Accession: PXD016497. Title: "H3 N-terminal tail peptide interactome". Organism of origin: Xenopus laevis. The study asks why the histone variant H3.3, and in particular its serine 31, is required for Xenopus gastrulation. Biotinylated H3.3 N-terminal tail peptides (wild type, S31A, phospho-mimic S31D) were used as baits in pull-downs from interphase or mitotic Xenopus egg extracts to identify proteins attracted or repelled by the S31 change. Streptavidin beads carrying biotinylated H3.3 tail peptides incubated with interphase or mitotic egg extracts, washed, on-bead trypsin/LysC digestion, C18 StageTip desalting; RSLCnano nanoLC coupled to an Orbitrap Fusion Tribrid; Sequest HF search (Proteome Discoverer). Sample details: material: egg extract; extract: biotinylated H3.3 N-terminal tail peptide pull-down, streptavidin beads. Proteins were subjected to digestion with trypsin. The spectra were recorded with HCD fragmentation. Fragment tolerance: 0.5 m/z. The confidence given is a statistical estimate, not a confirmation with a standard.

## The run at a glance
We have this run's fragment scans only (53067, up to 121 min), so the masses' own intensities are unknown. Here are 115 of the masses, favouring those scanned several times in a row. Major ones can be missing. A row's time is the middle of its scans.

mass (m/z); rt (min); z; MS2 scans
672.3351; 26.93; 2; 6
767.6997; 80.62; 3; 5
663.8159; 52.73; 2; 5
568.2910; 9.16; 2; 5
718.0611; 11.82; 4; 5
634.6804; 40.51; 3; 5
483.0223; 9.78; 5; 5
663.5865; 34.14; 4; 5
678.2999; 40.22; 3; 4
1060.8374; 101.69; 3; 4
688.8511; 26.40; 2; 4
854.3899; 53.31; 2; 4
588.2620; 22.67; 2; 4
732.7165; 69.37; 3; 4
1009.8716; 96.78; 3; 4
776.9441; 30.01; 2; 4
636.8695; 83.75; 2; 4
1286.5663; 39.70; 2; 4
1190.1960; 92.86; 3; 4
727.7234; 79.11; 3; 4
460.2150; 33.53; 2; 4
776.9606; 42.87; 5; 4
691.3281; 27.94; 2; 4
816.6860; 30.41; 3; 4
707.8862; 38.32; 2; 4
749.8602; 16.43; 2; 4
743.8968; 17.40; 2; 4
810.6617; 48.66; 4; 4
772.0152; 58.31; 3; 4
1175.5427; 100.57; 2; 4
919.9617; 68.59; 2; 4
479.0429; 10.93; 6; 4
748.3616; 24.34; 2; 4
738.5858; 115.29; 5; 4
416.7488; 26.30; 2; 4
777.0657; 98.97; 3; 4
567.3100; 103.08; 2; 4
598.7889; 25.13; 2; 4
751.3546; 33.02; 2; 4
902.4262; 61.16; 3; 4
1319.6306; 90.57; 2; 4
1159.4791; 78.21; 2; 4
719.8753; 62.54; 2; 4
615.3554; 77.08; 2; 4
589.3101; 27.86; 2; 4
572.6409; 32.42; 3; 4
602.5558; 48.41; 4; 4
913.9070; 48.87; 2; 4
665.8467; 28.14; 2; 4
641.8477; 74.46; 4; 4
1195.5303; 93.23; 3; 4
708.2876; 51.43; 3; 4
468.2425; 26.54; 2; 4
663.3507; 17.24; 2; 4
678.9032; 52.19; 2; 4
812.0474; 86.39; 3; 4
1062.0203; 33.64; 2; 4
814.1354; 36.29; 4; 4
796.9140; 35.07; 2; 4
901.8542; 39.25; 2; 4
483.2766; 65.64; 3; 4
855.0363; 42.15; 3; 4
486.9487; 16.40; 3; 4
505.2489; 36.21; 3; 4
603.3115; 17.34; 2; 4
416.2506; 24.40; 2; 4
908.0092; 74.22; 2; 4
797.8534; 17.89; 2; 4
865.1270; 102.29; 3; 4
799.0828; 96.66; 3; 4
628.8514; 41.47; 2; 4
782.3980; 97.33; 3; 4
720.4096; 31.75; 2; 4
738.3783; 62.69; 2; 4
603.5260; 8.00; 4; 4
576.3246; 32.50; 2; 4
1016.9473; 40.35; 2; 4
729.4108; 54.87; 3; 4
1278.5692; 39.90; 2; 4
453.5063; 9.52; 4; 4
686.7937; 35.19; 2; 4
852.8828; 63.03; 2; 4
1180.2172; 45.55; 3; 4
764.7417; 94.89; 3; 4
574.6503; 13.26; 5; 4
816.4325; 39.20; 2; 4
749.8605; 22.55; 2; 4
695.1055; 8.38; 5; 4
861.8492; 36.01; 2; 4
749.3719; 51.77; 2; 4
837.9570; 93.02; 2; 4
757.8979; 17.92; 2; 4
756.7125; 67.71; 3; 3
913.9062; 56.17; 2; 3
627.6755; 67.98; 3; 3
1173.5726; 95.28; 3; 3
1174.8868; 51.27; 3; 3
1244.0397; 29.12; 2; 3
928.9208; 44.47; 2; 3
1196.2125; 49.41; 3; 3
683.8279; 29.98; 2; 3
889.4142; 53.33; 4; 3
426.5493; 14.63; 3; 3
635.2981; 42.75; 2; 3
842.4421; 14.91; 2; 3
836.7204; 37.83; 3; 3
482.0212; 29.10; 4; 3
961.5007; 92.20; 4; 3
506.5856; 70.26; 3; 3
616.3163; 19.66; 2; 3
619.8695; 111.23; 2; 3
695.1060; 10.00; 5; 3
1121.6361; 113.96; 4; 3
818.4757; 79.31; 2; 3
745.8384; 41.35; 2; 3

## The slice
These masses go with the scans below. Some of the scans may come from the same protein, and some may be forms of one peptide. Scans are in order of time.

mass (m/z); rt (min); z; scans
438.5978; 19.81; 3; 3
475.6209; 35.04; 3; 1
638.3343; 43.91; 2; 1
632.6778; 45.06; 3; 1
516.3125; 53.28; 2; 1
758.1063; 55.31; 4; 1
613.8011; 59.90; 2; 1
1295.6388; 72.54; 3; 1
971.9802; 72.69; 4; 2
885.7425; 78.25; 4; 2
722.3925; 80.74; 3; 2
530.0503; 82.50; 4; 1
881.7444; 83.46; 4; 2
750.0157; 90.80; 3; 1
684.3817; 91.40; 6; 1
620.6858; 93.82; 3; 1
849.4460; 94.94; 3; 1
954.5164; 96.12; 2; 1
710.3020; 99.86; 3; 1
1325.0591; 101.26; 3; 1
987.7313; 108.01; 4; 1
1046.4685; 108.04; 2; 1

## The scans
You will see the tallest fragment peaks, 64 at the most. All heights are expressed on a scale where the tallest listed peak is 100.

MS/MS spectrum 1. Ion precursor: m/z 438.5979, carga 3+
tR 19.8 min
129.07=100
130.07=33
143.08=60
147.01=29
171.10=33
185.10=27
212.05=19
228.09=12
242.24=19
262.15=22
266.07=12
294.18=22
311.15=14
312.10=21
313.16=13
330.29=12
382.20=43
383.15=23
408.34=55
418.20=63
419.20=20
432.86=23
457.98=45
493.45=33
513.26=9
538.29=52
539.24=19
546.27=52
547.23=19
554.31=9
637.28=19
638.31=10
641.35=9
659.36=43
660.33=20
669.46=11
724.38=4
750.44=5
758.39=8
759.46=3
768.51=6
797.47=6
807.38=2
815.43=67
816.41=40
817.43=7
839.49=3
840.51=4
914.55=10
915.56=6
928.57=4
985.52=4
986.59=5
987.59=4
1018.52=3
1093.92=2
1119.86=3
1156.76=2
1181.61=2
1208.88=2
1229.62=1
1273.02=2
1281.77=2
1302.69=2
Potential peptides:
1. QTVAVGVIKGVDK | 0.99
Source protein: Elongation factor 1-alpha, oocyte form (P17508) (or a close relative)
Assigned peaks: [(129.07, "y1-H2O+"), (147.01, "y1+"), (212.05, "b2-H2O+"), (262.15, "y2+"), (311.15, "b3-H2O+"), (312.10, "b3-NH3+"), (330.29, "y6++"), (382.20, "b4-H2O+"), (408.34, "y8++"), (418.20, "y4+"), (419.20, "y4+ isotope"), (432.86, "parent-H2O+++"), (457.98, "y9++"), (493.45, "y10++"), (538.29, "b6-H2O+"), (539.24, "b6-H2O+ isotope"), (546.27, "y5+"), (547.23, "y5+ isotope"), (637.28, "b7-H2O+"), (638.31, "b7-H2O+ isotope"), (641.35, "y6-H2O+"), (659.36, "y6+"), (660.33, "y6+ isotope"), (750.44, "b8-H2O+"), (758.39, "y7+"), (759.46, "y7+ isotope"), (768.51, "b8+"), (797.47, "y8-H2O+"), (815.43, "y8+"), (816.41, "y8+ isotope"), (914.55, "y9+"), (915.56, "y9+ isotope"), (985.52, "y10+")]

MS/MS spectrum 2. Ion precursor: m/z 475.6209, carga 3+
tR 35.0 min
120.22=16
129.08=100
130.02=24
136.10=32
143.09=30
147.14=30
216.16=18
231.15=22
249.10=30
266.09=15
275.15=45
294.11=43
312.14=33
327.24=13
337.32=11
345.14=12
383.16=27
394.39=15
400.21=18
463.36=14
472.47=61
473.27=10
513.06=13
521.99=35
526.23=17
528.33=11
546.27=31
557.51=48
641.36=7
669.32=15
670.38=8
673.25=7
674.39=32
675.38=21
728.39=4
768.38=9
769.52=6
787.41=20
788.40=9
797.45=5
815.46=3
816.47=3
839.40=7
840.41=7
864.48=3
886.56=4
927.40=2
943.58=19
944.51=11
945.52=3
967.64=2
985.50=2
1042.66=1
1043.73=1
Potential peptides:
1. [Gln->pyro-Glu]-QTVAVGVIKGVDKK | 0.99
Source protein: Elongation factor 1-alpha, oocyte form (P17508) (or a close relative)
Assigned peaks: [(129.08, "y1-H2O+"), (147.14, "y1+"), (275.15, "y2+"), (294.11, "b3-H2O+"), (312.14, "b3+"), (383.16, "b4+"), (394.39, "y7++"), (463.36, "y9-H2O++"), (472.47, "y9++"), (521.99, "y10++"), (528.33, "y5-H2O+"), (546.27, "y5+"), (557.51, "y11++"), (674.39, "y6+"), (787.41, "y7+"), (788.40, "y7+ isotope"), (886.56, "y8+"), (943.58, "y9+"), (944.51, "y9+ isotope"), (1042.66, "y10+")]

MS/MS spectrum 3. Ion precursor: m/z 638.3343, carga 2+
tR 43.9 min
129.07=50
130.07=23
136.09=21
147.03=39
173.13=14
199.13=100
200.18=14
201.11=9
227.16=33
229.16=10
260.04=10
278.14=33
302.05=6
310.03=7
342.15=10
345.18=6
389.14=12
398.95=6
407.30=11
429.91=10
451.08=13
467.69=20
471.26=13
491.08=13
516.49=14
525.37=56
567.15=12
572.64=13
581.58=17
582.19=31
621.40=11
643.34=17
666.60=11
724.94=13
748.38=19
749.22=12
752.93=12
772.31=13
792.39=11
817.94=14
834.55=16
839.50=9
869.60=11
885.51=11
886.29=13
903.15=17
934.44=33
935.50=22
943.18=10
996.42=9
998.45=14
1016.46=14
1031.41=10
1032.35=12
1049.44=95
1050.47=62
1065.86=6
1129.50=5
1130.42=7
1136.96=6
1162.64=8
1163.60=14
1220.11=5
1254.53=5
Potential peptides:
1. LLDGENKVEMK | 0.99
Source protein: Methylcrotonoyl-CoA carboxylase subunit alpha, mitochondrial (mccc1.S, Q6GMB7)
Assigned peaks: [(129.07, "y1-H2O+"), (147.03, "y1+"), (199.13, "a2+"), (227.16, "b2+"), (260.04, "y2-H2O+"), (278.14, "y2+"), (342.15, "b3+"), (389.14, "y3-H2O+"), (407.30, "y3+"), (467.69, "y8++"), (525.37, "y9++"), (582.19, "y10++"), (748.38, "y6+"), (934.44, "y8+"), (935.50, "y8+ isotope"), (998.45, "b9+"), (1049.44, "y9+"), (1050.47, "y9+ isotope"), (1129.50, "b10+"), (1162.64, "y10+")]

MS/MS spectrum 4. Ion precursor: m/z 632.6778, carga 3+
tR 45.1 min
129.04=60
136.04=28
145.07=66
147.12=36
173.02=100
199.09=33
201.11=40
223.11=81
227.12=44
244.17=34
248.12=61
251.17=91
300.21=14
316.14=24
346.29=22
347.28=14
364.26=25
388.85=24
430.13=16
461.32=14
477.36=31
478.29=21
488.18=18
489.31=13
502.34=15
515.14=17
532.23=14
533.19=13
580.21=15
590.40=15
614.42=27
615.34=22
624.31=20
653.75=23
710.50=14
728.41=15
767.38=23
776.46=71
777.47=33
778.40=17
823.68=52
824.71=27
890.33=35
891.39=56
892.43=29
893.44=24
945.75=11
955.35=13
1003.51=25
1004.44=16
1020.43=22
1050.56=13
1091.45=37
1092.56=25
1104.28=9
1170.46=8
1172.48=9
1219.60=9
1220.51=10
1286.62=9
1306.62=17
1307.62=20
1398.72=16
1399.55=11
Potential peptides:
1. HLLLLSSELANARDDTK | 0.98
Source protein: MGC114910 protein (MGC114910, Q4V7Z2)
Assigned peaks: [(129.04, "y1-H2O+"), (147.12, "y1+"), (223.11, "a2+"), (248.12, "y2+"), (251.17, "b2+"), (346.29, "b3-H2O+ or y3-NH3+"), (364.26, "b3+"), (477.36, "b4+"), (502.34, "y9++"), (590.40, "b5+"), (653.75, "y12++"), (767.38, "b14++ or y14++"), (823.68, "y15++"), (890.33, "y8+"), (1003.51, "y9+"), (1004.44, "y9+ isotope"), (1219.60, "y11+"), (1306.62, "y12+")]

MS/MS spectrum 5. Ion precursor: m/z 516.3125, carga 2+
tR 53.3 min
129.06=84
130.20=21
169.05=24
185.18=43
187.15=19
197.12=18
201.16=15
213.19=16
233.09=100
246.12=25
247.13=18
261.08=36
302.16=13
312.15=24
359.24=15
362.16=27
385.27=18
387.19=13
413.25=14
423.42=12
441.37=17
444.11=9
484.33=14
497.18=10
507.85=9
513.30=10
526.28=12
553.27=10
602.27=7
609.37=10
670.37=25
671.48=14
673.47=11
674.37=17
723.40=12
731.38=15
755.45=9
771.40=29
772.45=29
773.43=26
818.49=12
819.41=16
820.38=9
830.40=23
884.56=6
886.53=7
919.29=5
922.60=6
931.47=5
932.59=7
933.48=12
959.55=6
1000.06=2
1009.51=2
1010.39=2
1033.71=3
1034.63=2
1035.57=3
Potential peptides:
1. M[Oxidation]ITPTIIKV | 0.95
Source protein: Guanidinoacetate N-methyltransferase B (gamt-b, Q5HZ68)
Assigned peaks: [(233.09, "a2+"), (246.12, "y2+"), (261.08, "b2+"), (359.24, "y3+"), (362.16, "b3+"), (670.37, "y6+"), (671.48, "y6+ isotope"), (771.40, "y7+"), (884.56, "y8+"), (886.53, "a8+")]

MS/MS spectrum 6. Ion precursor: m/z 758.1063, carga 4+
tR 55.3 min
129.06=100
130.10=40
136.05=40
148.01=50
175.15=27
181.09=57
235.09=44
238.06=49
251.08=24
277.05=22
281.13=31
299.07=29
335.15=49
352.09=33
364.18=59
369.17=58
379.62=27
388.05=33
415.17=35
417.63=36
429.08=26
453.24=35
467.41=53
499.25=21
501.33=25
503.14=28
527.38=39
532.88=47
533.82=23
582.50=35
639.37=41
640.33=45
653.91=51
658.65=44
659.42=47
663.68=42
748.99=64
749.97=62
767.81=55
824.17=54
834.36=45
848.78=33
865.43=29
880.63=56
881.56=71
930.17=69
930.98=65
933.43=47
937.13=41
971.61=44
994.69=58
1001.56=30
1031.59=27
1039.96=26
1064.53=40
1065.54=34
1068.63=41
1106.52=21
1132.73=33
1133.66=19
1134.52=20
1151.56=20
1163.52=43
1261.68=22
Potential peptides:
1. VYYKEGDQVSRHAILVEFEEEESGSE | 0.90
Source protein: Methylcrotonoyl-CoA carboxylase subunit alpha, mitochondrial (mccc1.S, Q6GMB7)
Assigned peaks: [(136.05, "imm Y"), (148.01, "y1+"), (235.09, "y2+"), (663.68, "b17+++ or b11++"), (767.81, "b13++"), (824.17, "b14++"), (880.63, "b15++"), (930.17, "b16++"), (994.69, "b17++"), (1132.73, "b19++"), (1151.56, "b10-H2O+"), (1261.68, "b21++")]

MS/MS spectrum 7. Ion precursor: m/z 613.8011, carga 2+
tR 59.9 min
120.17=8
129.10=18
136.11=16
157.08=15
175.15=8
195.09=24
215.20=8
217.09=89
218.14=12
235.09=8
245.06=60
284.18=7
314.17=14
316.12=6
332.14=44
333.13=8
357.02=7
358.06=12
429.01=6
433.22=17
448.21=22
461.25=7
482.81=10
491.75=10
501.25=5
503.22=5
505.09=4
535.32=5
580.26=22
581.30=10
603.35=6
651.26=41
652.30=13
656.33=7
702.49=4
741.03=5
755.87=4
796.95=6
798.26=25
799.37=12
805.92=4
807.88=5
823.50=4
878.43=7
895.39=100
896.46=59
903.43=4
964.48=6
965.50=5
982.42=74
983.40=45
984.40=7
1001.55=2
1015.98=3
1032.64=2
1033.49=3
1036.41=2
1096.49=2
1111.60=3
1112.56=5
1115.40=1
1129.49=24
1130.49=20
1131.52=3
Potential peptides:
1. PFSPFAFSNGR | 0.99
Source protein: Methylcrotonoyl-CoA carboxylase subunit alpha, mitochondrial (mccc1.S, Q6GMB7)
Assigned peaks: [(120.17, "imm F"), (157.08, "y1-H2O+"), (175.15, "y1+"), (217.09, "a2+"), (245.06, "b2+"), (314.17, "b3-H2O+"), (332.14, "b3+"), (433.22, "y4+"), (448.21, "y8++"), (482.81, "y9-H2O++"), (491.75, "y9++"), (580.26, "y5+"), (581.30, "y5+ isotope"), (651.26, "y6+"), (652.30, "y6+ isotope"), (798.26, "y7+"), (799.37, "y7+ isotope"), (878.43, "y8-NH3+"), (895.39, "y8+"), (896.46, "y8+ isotope"), (964.48, "y9-H2O+"), (982.42, "y9+"), (983.40, "y9+ isotope"), (1111.60, "y10-H2O+"), (1112.56, "y10-NH3+"), (1129.49, "y10+"), (1130.49, "y10+ isotope")]

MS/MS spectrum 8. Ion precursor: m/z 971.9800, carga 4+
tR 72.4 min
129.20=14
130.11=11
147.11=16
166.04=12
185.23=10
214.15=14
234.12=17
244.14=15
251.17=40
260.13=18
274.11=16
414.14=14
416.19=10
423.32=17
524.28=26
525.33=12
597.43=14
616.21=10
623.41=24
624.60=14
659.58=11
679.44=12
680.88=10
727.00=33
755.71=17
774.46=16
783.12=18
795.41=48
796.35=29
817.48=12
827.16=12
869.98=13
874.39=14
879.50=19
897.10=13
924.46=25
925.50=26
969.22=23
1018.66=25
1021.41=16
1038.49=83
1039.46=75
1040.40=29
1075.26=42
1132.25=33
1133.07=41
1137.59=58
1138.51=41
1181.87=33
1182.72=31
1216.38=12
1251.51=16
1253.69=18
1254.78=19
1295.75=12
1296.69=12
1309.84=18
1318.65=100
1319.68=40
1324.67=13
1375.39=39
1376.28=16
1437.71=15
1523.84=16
Potential peptides:
1. IHYNKDGSYDMQIQDKVLNVSGELVNEGDVTYIK | 0.99
Source protein: Methylcrotonoyl-CoA carboxylase subunit alpha, mitochondrial (mccc1.S, Q6GMB7)
Assigned peaks: [(147.11, "y1+"), (251.17, "b2+"), (260.13, "y2+"), (414.14, "b3+"), (423.32, "y3+"), (524.28, "y4+"), (525.33, "y4+ isotope"), (597.43, "b10++"), (623.41, "y5+"), (679.44, "b17+++"), (727.00, "b12++"), (774.46, "y21+++ or b13-H2O++"), (795.41, "y7+"), (796.35, "y7+ isotope"), (924.46, "y8+"), (925.50, "y17++"), (969.22, "b16++"), (1018.66, "b17++"), (1021.41, "y9-NH3+"), (1038.49, "y9+"), (1075.26, "b18++"), (1132.25, "b19++"), (1137.59, "y10+"), (1138.51, "y10+ isotope"), (1181.87, "b20++"), (1253.69, "b22++"), (1324.67, "b11+"), (1523.84, "y14+")]

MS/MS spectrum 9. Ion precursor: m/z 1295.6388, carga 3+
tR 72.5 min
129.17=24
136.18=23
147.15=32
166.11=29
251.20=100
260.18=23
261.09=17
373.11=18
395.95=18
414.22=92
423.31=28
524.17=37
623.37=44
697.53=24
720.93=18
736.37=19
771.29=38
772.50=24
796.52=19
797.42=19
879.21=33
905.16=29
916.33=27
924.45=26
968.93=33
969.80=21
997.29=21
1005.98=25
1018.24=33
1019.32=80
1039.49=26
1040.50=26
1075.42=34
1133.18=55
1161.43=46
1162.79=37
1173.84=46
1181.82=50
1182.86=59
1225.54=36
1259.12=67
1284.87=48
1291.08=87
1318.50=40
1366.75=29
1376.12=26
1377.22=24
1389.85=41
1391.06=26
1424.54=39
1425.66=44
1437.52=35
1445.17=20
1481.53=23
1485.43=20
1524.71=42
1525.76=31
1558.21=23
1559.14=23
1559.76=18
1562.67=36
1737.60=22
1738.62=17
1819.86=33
The same neutral mass as scan 8, at another charge and at about the same time. Shared peaks include that scan's b18++, b20++, y1+, y2+, y3+, y4+, y5+ and y8+.
Potential peptides:
1. IHYNKDGSYDMQIQDKVLNVSGELVNEGDVTYIK | 0.99
Source protein: Methylcrotonoyl-CoA carboxylase subunit alpha, mitochondrial (mccc1.S, Q6GMB7)
Assigned peaks: [(129.17, "y1-H2O+"), (136.18, "imm Y"), (147.15, "y1+"), (251.20, "b2+"), (260.18, "y2+"), (414.22, "b3+"), (423.31, "y3+"), (524.17, "y4+"), (623.37, "y5+"), (771.29, "b6+"), (879.21, "b23+++"), (905.16, "b15++"), (924.45, "y8+"), (968.93, "b16++"), (1018.24, "b17++"), (1039.49, "y19++"), (1075.42, "b18++"), (1181.82, "b20++"), (1225.54, "b21++"), (1318.50, "b23++"), (1424.54, "b25++"), (1481.53, "b26++"), (1558.21, "y28++")]

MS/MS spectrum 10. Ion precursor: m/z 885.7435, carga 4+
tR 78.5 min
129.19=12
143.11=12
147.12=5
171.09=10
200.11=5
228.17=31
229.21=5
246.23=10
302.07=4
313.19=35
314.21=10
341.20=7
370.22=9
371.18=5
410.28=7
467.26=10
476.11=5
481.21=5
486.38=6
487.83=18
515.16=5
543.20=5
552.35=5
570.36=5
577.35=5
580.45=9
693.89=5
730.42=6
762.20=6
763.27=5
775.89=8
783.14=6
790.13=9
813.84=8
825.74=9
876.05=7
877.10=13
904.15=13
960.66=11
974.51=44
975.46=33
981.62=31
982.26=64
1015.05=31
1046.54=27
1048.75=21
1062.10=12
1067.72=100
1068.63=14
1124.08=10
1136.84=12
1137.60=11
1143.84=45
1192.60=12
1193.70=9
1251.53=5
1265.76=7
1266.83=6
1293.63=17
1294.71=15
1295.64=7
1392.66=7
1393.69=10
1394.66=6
Potential peptides:
1. IGGIGTVPVGRVETGVLKPGM[Oxidation]IVTFAPSNVTTEVK | 0.98
Source protein: Elongation factor 1-alpha, oocyte form (P17508) (or a close relative)
Assigned peaks: [(143.11, "a2+"), (147.12, "y1+"), (171.09, "b2+"), (200.11, "a3+"), (228.17, "b3+ or y2-H2O+"), (246.23, "y2+"), (313.19, "a4+"), (341.20, "b4+"), (370.22, "a5+"), (476.11, "y4+"), (481.21, "b6-H2O+"), (487.83, "y9++"), (570.36, "a7+"), (577.35, "y5+"), (904.15, "y17++"), (974.51, "y9+"), (975.46, "y9+ isotope"), (981.62, "y28+++"), (1067.72, "y31+++"), (1124.08, "b23++ or y33+++"), (1192.60, "y11+"), (1193.70, "y11+ isotope"), (1293.63, "y12+"), (1294.71, "y12+ isotope"), (1392.66, "y13+"), (1393.69, "b15+"), (1394.66, "b15+ isotope")]

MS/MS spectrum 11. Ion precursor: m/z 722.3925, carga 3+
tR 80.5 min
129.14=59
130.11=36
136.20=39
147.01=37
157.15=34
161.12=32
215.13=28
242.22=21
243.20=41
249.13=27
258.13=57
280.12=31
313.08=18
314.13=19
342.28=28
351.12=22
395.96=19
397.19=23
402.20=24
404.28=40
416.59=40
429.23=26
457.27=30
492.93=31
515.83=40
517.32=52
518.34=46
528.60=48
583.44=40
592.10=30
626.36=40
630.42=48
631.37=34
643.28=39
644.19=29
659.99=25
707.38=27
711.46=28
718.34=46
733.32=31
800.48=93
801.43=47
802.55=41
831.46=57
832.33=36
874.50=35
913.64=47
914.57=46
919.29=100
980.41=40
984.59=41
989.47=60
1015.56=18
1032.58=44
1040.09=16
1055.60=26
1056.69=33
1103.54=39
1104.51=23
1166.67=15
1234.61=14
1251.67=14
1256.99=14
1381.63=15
Potential peptides:
1. STPREFLC[Trioxidation]QAALGLILKEK | 0.90
Source protein: Methylcrotonoyl-CoA carboxylase subunit alpha, mitochondrial (mccc1.S, Q6GMB7)
Assigned peaks: [(129.14, "y1-H2O+"), (147.01, "y1+"), (161.12, "a2+"), (258.13, "a3+"), (404.28, "y3+"), (457.27, "y8++"), (492.93, "y9++"), (517.32, "y4+"), (528.60, "y10++"), (630.42, "y5+"), (659.99, "y17+++"), (718.34, "b6+"), (800.48, "y7+"), (801.43, "y7+ isotope"), (831.46, "b7+"), (832.33, "b7+ isotope"), (913.64, "y8+"), (984.59, "y9+"), (989.47, "y17++"), (1055.60, "y10+"), (1166.67, "y11-NH3+"), (1234.61, "b11-H2O+")]

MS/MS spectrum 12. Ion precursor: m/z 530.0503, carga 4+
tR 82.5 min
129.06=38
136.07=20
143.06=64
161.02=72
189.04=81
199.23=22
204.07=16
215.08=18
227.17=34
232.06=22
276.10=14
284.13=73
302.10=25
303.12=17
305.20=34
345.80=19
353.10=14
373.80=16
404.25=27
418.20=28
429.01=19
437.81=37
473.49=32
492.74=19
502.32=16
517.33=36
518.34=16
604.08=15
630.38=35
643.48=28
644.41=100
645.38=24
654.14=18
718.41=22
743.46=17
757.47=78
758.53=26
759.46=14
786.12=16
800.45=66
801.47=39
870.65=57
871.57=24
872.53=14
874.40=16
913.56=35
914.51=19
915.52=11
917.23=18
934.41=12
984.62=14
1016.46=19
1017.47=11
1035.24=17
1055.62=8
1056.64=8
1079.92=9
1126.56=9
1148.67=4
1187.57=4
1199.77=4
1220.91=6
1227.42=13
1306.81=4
Relative to scan 11, the neutral mass is about 47.98 Da lighter. Shared peaks include scan 11's y3+, y4+, y5+, y7+, y8+, y9+, y9++ and y10+.
Potential peptides:
1. STPREFLCQAALGLILKEK | 0.99
Source protein: Methylcrotonoyl-CoA carboxylase subunit alpha, mitochondrial (mccc1.S, Q6GMB7)
Assigned peaks: [(129.06, "y1-H2O+"), (161.02, "a2+"), (189.04, "b2+"), (276.10, "y2+"), (404.25, "y3+"), (492.74, "y9++"), (517.33, "y4+"), (518.34, "y4+ isotope"), (630.38, "y5+"), (718.41, "b6+"), (743.46, "y6+"), (800.45, "y7+"), (801.47, "y7+ isotope"), (913.56, "y8+"), (914.51, "y8+ isotope"), (934.41, "b8+"), (984.62, "y9+"), (1055.62, "y10+"), (1187.57, "b11-NH3+")]

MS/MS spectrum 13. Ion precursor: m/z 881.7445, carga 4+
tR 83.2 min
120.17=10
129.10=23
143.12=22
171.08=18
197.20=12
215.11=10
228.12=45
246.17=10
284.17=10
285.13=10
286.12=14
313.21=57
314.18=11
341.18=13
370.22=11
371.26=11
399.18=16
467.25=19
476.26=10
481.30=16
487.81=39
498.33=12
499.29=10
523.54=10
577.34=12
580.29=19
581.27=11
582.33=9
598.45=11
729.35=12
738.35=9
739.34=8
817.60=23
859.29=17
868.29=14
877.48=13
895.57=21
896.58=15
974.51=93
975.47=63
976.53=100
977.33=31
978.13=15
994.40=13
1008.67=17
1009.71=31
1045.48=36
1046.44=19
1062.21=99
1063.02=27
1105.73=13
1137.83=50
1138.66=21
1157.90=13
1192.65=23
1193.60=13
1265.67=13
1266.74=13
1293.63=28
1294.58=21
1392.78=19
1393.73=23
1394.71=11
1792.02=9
Against scan 10, the neutral mass is about 16.00 Da lighter. The peaks in common include that scan's y2+, y4+, y5+, y9+, y9++, y11+, y12+ and y13+. Moved by the same mass, divided by the ion's charge: scan 10's y28+++ to 976.53, y31+++ to 1062.21.
Potential peptides:
1. IGGIGTVPVGRVETGVLKPGMIVTFAPSNVTTEVK | 0.99
Source protein: Elongation factor 1-alpha, oocyte form (P17508) (or a close relative)
Assigned peaks: [(120.17, "imm F"), (129.10, "y1-H2O+"), (143.12, "a2+"), (171.08, "b2+"), (228.12, "b3+"), (246.17, "y2+"), (313.21, "a4+"), (341.18, "b4+"), (370.22, "a5+"), (476.26, "y4+"), (481.30, "b6-H2O+"), (487.81, "y9++"), (523.54, "y10++"), (577.34, "y5+"), (580.29, "b7-H2O+"), (598.45, "b7+"), (877.48, "y8+"), (974.51, "y9+"), (975.47, "y9+ isotope"), (976.53, "y28+++"), (1009.71, "y29+++ or b21++"), (1045.48, "y10+"), (1046.44, "y10+ isotope"), (1062.21, "y31+++"), (1137.83, "y34+++"), (1157.90, "b24-H2O++"), (1192.65, "y11+"), (1193.60, "y11+ isotope"), (1293.63, "y12+"), (1294.58, "y12+ isotope"), (1392.78, "y13+"), (1393.73, "b15+"), (1394.71, "b15+ isotope")]

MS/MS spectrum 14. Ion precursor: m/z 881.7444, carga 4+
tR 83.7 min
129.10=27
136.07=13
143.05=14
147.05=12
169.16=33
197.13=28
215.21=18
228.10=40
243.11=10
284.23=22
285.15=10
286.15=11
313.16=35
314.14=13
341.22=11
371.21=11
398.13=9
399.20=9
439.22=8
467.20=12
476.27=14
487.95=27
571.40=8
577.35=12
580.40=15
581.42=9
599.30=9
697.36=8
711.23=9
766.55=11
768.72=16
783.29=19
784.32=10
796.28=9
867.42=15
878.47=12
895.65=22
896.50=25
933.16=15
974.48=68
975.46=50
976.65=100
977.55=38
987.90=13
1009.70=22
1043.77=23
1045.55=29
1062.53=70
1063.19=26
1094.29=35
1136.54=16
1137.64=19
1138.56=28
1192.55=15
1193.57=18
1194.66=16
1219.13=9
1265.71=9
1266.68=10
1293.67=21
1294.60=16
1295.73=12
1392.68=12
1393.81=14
The same precursor as scan 13. The peaks in common include scan 13's y5+, y9+, y9++, y10+, y11+, y12+, y13+ and y28+++.
Potential peptides:
1. IGGIGTVPVGRVETGVLKPGMIVTFAPSNVTTEVK | 0.99
Source protein: Elongation factor 1-alpha, oocyte form (P17508) (or a close relative)
Assigned peaks: [(129.10, "y1-H2O+"), (143.05, "a2+"), (147.05, "y1+"), (228.10, "b3+"), (313.16, "a4+"), (341.22, "b4+"), (398.13, "b5+"), (439.22, "y8++"), (476.27, "y4+"), (487.95, "y9++"), (577.35, "y5+"), (580.40, "b7-H2O+"), (711.23, "y20+++"), (867.42, "b18++"), (974.48, "y9+"), (975.46, "y9+ isotope"), (976.65, "y28+++"), (1045.55, "y10+"), (1192.55, "y11+"), (1266.68, "b26-H2O++"), (1293.67, "y12+"), (1294.60, "y12+ isotope"), (1392.68, "y13+"), (1393.81, "b15+")]

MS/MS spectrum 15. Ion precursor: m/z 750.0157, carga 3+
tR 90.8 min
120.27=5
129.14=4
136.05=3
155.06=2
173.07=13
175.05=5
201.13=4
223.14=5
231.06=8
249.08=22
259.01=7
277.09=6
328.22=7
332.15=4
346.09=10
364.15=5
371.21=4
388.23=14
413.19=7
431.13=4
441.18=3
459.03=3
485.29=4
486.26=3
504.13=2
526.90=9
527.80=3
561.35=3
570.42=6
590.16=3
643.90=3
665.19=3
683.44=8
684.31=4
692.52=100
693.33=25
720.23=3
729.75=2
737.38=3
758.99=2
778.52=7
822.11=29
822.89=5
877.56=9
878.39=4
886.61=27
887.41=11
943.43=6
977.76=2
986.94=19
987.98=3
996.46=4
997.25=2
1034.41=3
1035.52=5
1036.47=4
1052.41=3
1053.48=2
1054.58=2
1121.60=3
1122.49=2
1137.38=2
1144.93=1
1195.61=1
Potential peptides:
1. EFSIESGDPFSPFAFSN[Deamidated]GRR | 0.98
Source protein: Methylcrotonoyl-CoA carboxylase subunit alpha, mitochondrial (mccc1.S, Q6GMB7)
Assigned peaks: [(175.05, "y1+"), (249.08, "a2+"), (259.01, "b2-H2O+"), (277.09, "b2+"), (346.09, "b3-H2O+"), (364.15, "b3+"), (371.21, "y3-NH3+"), (388.23, "y3+"), (485.29, "y4-H2O+"), (526.90, "y9++"), (570.42, "y10++"), (643.90, "y11++"), (683.44, "y12-H2O++"), (692.52, "y12++"), (737.38, "y6+"), (778.52, "y14++"), (822.11, "y15++"), (877.56, "y16-H2O++"), (886.61, "y16++"), (986.94, "y18++"), (1034.41, "y9-H2O+"), (1035.52, "y9-NH3+"), (1036.47, "y9-NH3+ isotope"), (1052.41, "y9+"), (1053.48, "y9+ isotope")]

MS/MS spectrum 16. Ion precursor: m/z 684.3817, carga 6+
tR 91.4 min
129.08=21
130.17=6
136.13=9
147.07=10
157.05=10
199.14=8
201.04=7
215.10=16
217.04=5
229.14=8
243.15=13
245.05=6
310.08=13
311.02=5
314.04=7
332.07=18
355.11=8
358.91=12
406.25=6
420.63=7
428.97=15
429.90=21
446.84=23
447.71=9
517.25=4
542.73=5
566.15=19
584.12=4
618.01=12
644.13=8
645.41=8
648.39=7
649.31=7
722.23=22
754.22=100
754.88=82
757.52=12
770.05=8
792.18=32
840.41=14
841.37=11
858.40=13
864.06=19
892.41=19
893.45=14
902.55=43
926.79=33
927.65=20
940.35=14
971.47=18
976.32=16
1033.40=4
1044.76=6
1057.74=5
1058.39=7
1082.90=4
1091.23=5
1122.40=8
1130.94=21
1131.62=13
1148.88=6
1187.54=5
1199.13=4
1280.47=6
Potential peptides:
1. KEGNASGITLLEALDCIIPPQRPTNKPLRLPLQDVYK | 0.98
Source protein: Elongation factor 1-alpha, oocyte form (P17508)
Assigned peaks: [(129.08, "y1-H2O+"), (136.13, "imm Y"), (147.07, "y1+"), (215.10, "b4++"), (310.08, "y2+"), (428.97, "b4+"), (429.90, "b9++"), (542.73, "b11++"), (644.13, "b7+"), (754.22, "y19+++"), (792.18, "y20+++"), (840.41, "b9-H2O+ or b24+++"), (858.40, "b9+"), (864.06, "y22+++"), (902.55, "y23+++"), (971.47, "b10+"), (1130.94, "y19++"), (1131.62, "y9+")]

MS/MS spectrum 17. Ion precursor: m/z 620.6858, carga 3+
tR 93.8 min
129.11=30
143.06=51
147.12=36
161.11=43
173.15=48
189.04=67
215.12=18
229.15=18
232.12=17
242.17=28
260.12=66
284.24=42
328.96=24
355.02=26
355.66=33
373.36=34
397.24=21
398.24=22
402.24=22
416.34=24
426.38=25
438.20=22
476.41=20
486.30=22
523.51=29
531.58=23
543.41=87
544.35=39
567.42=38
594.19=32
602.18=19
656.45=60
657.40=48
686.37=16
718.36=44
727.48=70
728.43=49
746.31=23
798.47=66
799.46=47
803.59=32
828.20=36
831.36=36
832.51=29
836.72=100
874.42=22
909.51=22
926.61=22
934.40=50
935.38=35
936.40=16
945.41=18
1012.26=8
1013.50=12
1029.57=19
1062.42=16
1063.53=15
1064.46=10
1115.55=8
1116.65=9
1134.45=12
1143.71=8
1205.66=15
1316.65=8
Against scan 12, the neutral mass is about 257.14 Da lighter. Shared peaks include that scan's b2+, b6+ and b8+. Moved by the same mass: that scan's y3+ to 147.12 (y1+ here), y4+ to 260.12 (y2+ here), y5+ to 373.36 (y3+ here), y6+ to 486.30 (y4+ here), y7+ to 543.41 (y5+ here).
Potential peptides:
1. STPREFLCQAALGLILK | 0.99
Source protein: Methylcrotonoyl-CoA carboxylase subunit alpha, mitochondrial (mccc1.S, Q6GMB7)
Assigned peaks: [(129.11, "y1-H2O+"), (147.12, "y1+"), (161.11, "a2+"), (189.04, "b2+"), (242.17, "y2-H2O+"), (260.12, "y2+"), (328.96, "y6++"), (373.36, "y3+"), (416.34, "b7++"), (486.30, "y4+"), (531.58, "b9++"), (543.41, "y5+"), (544.35, "y5+ isotope"), (567.42, "b10++"), (656.45, "y6+"), (718.36, "b6+"), (727.48, "y7+"), (798.47, "y8+"), (831.36, "b7+"), (836.72, "y15++"), (909.51, "y9-NH3+"), (926.61, "y9+"), (934.40, "b8+"), (935.38, "b8+ isotope"), (1029.57, "y10+"), (1062.42, "b9+"), (1115.55, "b10-H2O+")]

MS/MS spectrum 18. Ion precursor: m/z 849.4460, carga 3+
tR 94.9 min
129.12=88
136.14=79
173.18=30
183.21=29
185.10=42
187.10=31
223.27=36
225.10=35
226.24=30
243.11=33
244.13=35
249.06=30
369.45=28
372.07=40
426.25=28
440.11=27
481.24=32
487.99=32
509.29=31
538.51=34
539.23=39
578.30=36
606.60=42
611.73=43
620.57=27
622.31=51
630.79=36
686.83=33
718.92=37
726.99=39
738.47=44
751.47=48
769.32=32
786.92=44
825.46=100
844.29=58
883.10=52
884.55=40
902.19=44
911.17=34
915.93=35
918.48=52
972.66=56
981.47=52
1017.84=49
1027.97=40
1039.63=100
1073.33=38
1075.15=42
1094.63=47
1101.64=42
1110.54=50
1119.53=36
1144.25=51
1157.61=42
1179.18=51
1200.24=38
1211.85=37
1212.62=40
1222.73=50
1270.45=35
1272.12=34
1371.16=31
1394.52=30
Potential peptides:
1. NQEHLAAELSELTATISHLEIAR | 0.99
Source protein: a variant or close relative of MGC114910 protein (MGC114910, Q4V7Z2)
Assigned peaks: [(225.10, "b2-H2O+"), (243.11, "b2+"), (369.45, "y6++"), (509.29, "b4+"), (606.60, "y11++"), (611.73, "b11++"), (622.31, "b5+"), (718.92, "b13++"), (738.47, "y6+"), (825.46, "y7+"), (1039.63, "y9+"), (1094.63, "b20++"), (1110.54, "y10+"), (1211.85, "y11+")]

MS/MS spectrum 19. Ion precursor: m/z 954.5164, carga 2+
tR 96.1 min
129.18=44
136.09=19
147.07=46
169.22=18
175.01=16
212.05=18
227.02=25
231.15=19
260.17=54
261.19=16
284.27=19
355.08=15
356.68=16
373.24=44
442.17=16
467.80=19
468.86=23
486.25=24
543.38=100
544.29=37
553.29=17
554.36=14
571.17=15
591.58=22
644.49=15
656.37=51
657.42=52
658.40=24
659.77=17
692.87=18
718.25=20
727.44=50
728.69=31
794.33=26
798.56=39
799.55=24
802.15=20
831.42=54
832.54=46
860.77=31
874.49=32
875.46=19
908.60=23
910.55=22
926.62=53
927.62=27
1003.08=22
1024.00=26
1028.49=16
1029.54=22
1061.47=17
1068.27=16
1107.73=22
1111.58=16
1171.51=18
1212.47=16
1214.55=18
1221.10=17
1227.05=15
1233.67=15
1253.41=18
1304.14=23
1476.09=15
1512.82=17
Against scan 17, this peptide measures about 47.98 Da heavier. Recurring here: scan 17's y2+, y3+, y4+, y5+, y6+, y7+, y8+ and y9+. Moved by the same mass, divided by the ion's charge: scan 17's y15++ to 860.77.
Potential peptides:
1. STPREFLC[Trioxidation]QAALGLILK | 0.90
Source protein: Methylcrotonoyl-CoA carboxylase subunit alpha, mitochondrial (mccc1.S, Q6GMB7)
Assigned peaks: [(147.07, "y1+"), (260.17, "y2+"), (373.24, "y3+"), (442.17, "b4+"), (486.25, "y4+"), (543.38, "y5+"), (544.29, "y5+ isotope"), (553.29, "b5-H2O+"), (571.17, "b5+"), (656.37, "y6+"), (718.25, "b6+"), (727.44, "y7+"), (798.56, "y8+"), (799.55, "y8+ isotope"), (831.42, "b7+"), (860.77, "y15++"), (908.60, "y9-H2O+"), (926.62, "y9+"), (927.62, "y9+ isotope")]

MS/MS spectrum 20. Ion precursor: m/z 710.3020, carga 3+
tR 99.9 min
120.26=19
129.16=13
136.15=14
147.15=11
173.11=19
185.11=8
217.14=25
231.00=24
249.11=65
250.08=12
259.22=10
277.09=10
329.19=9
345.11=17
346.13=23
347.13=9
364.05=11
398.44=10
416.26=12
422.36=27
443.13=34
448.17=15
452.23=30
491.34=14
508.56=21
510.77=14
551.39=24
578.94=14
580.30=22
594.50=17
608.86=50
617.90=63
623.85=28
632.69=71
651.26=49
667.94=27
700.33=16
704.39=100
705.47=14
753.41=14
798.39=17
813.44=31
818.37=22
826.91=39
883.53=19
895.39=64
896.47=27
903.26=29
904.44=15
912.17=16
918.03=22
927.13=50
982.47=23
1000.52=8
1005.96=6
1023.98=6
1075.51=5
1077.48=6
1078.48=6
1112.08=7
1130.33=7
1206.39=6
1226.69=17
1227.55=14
Compared with scan 7, the neutral mass is about 902.30 Da heavier. The peaks in common include scan 7's y5+, y6+, y7+, y8+, y8++ and y9+.
Potential peptides:
1. EFSIESGDPFSPFAFSNGR + a calcium ion in place of two protons (+37.947 Da) (site open) | 0.90
Source protein: Methylcrotonoyl-CoA carboxylase subunit alpha, mitochondrial (mccc1.S, Q6GMB7)
Assigned peaks: [(217.14, "y4++"), (249.11, "a2+"), (277.09, "b2+"), (329.19, "y3-NH3+"), (346.13, "y3+"), (364.05, "b3+"), (448.17, "y8++"), (452.23, "b8++"), (580.30, "y5+"), (608.86, "b11-H2O++"), (617.90, "b11++"), (651.26, "y6+"), (704.39, "parent-H2O+++"), (753.41, "y14-H2O++"), (798.39, "y7+"), (826.91, "y15++"), (883.53, "y16++ or b16-H2O++"), (895.39, "y8+"), (896.47, "y8+ isotope"), (903.26, "b8+"), (904.44, "b8+ isotope"), (918.03, "y17-H2O++"), (927.13, "y17++"), (982.47, "y9+"), (1000.52, "y18++"), (1206.39, "a11+"), (1226.69, "y11+"), (1227.55, "y11+ isotope")]

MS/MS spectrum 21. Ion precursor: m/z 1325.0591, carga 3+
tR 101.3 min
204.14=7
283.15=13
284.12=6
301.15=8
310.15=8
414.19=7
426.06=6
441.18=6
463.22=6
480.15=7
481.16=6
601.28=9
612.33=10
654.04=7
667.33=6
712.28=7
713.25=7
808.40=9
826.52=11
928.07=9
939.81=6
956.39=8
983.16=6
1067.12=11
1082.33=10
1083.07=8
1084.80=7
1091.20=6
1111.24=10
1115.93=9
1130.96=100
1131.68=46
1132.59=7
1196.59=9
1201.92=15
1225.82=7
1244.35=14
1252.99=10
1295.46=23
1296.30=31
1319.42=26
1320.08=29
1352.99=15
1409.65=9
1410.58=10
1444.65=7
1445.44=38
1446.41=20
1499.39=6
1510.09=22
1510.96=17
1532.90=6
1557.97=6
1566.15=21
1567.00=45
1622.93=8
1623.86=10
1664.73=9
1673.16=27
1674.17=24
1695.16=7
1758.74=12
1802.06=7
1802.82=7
Relative to scan 16, the neutral mass is about 128.09 Da lighter. Recurring here: that scan's y2+, y9+ and y19++. Moved by the same mass: that scan's b4+ to 301.15 (b3+ here).
Potential peptides:
1. EGNASGITLLEALDCIIPPQRPTNKPLRLPLQDVYK | 0.90
Source protein: Elongation factor 1-alpha, oocyte form (P17508)
Assigned peaks: [(283.15, "b3-H2O+"), (301.15, "b3+"), (310.15, "y2+"), (441.18, "b5-H2O+"), (601.28, "a7+"), (612.33, "b7-NH3+"), (712.28, "b8-H2O+"), (826.52, "b9-NH3+"), (956.39, "b10+"), (1082.33, "y18++"), (1115.93, "y29+++"), (1130.96, "y19++"), (1131.68, "y9+"), (1132.59, "y9+ isotope"), (1252.99, "b24++"), (1295.46, "y22++"), (1319.42, "parent-H2O+++"), (1352.99, "y23++"), (1409.65, "y24++"), (1444.65, "y25++"), (1566.15, "y27++"), (1567.00, "y13-NH3+"), (1673.16, "y29++")]

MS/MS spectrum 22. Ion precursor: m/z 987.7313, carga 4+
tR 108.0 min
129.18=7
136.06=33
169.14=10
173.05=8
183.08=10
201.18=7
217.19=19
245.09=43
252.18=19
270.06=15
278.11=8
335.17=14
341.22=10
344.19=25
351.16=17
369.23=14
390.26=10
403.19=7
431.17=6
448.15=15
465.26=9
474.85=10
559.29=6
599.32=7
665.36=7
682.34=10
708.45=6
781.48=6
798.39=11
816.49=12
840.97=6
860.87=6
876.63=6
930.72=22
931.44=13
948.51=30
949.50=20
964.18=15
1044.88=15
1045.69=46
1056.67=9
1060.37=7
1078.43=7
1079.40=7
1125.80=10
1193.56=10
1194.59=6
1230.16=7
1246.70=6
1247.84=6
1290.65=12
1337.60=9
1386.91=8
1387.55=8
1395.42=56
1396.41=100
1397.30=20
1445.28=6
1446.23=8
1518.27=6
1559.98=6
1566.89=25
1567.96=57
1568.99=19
Potential peptides:
1. IGYNPATVPFVPISGWHGDNMLEASTNMPWFKGWK | 0.90
Source protein: Elongation factor 1-alpha, oocyte form (P17508) (or a close relative)
Assigned peaks: [(129.18, "y1-H2O+"), (136.06, "imm Y"), (390.26, "y3+"), (431.17, "b4-NH3+"), (448.15, "b4+"), (474.85, "y7++"), (599.32, "b6-NH3+"), (665.36, "y5+"), (798.39, "b8-H2O+"), (816.49, "b8+"), (930.72, "y24+++"), (931.44, "y7-NH3+"), (948.51, "y7+"), (949.50, "y7+ isotope"), (1044.88, "y27+++"), (1056.67, "y18++"), (1060.37, "b10+"), (1193.56, "y9+"), (1194.59, "y9+ isotope"), (1246.70, "y21++"), (1337.60, "y23-H2O++"), (1395.42, "y24++"), (1518.27, "y26++"), (1566.89, "y27++")]

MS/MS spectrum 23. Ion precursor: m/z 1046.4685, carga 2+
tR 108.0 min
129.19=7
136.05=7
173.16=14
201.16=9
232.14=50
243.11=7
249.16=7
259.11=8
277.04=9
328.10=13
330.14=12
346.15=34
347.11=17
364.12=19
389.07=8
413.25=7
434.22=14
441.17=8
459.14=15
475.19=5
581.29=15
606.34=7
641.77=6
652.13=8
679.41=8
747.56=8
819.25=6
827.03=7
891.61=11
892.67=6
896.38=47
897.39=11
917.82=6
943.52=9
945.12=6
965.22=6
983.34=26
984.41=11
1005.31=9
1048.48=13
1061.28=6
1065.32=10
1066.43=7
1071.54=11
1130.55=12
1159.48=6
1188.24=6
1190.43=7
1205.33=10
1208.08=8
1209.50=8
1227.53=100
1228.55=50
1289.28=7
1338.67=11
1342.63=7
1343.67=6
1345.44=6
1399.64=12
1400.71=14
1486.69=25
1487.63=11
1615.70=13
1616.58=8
Compared with scan 15, the neutral mass is about 156.10 Da lighter. The peaks in common include that scan's b2+ and b3+. Moved by the same mass: scan 15's y3+ to 232.14 (y2+ here), y6+ to 581.29 (y5+ here), y9+ to 896.38 (y8+ here).
Potential peptides:
1. EFSIESGDPFSPFAFSN[Deamidated]GR | 0.99
Source protein: Methylcrotonoyl-CoA carboxylase subunit alpha, mitochondrial (mccc1.S, Q6GMB7)
Assigned peaks: [(232.14, "y2+"), (249.16, "a2+"), (259.11, "b2-H2O+"), (277.04, "b2+"), (330.14, "y3-NH3+"), (346.15, "b3-H2O+"), (364.12, "b3+"), (434.22, "y4+"), (459.14, "b4-H2O+"), (581.29, "y5+"), (606.34, "b5+"), (896.38, "y8+"), (897.39, "y8+ isotope"), (983.34, "y9+"), (984.41, "y9+ isotope"), (1130.55, "y10+"), (1209.50, "y11-H2O+"), (1227.53, "y11+"), (1228.55, "y11+ isotope"), (1342.63, "y12+"), (1343.67, "y12+ isotope"), (1399.64, "y13+"), (1486.69, "y14+"), (1487.63, "y14+ isotope"), (1615.70, "y15+"), (1616.58, "y15+ isotope")]

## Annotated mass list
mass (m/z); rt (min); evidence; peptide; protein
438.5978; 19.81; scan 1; QTVAVGVIKGVDK; Elongation factor 1-alpha, oocyte form (P17508) (or a close relative)
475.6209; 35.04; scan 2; [Gln->pyro-Glu]-QTVAVGVIKGVDKK; Elongation factor 1-alpha, oocyte form (P17508) (or a close relative)
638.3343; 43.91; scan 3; LLDGENKVEMK; mccc1.S
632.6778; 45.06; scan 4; HLLLLSSELANARDDTK; MGC114910 protein (Q4V7Z2)
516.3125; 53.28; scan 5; M[Oxidation]ITPTIIKV; gamt-b
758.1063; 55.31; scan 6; VYYKEGDQVSRHAILVEFEEEESGSE; mccc1.S
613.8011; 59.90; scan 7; PFSPFAFSNGR; mccc1.S
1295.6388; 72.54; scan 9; IHYNKDGSYDMQIQDKVLNVSGELVNEGDVTYIK; mccc1.S
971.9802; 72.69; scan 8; IHYNKDGSYDMQIQDKVLNVSGELVNEGDVTYIK; mccc1.S
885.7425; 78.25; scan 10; IGGIGTVPVGRVETGVLKPGM[Oxidation]IVTFAPSNVTTEVK; Elongation factor 1-alpha, oocyte form (P17508) (or a close relative)
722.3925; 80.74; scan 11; STPREFLC[Trioxidation]QAALGLILKEK; mccc1.S
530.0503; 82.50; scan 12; STPREFLCQAALGLILKEK; mccc1.S
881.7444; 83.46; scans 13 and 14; IGGIGTVPVGRVETGVLKPGMIVTFAPSNVTTEVK; Elongation factor 1-alpha, oocyte form (P17508) (or a close relative)
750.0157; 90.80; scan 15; EFSIESGDPFSPFAFSN[Deamidated]GRR; mccc1.S
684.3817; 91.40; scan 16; KEGNASGITLLEALDCIIPPQRPTNKPLRLPLQDVYK; Elongation factor 1-alpha, oocyte form (P17508)
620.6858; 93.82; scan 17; STPREFLCQAALGLILK; mccc1.S
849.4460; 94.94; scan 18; NQEHLAAELSELTATISHLEIAR; a variant or close relative of MGC114910 protein (Q4V7Z2)
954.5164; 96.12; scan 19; STPREFLC[Trioxidation]QAALGLILK; mccc1.S
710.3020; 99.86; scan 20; EFSIESGDPFSPFAFSNGR with a calcium ion in place of two protons (+37.947 Da); the site is not settled; mccc1.S
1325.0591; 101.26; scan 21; EGNASGITLLEALDCIIPPQRPTNKPLRLPLQDVYK; Elongation factor 1-alpha, oocyte form (P17508)
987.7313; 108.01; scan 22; IGYNPATVPFVPISGWHGDNMLEASTNMPWFKGWK; Elongation factor 1-alpha, oocyte form (P17508) (or a close relative)
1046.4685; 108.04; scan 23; EFSIESGDPFSPFAFSN[Deamidated]GR; mccc1.S

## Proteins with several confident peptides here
- Scans 1, 2, 10, 13, 14, 16, 21 and 22: 6 peptides of Elongation factor 1-alpha, oocyte form (P17508). These scans cover residues 181-215, 219-290 and 431-444 of its 461 residues. 4 of the peptides could also come from a close relative.
- Scans 3, 6, 7, 8, 9, 11, 12, 15, 17, 19, 20 and 23: 8 peptides of Methylcrotonoyl-CoA carboxylase subunit alpha, mitochondrial (mccc1.S, Q6GMB7). These scans cover residues 496-514, 519-538, 549-593 and 691-716 of its 716 residues.
- Scans 4 and 18: 2 peptides of MGC114910 protein (MGC114910, Q4V7Z2) or of its close relatives.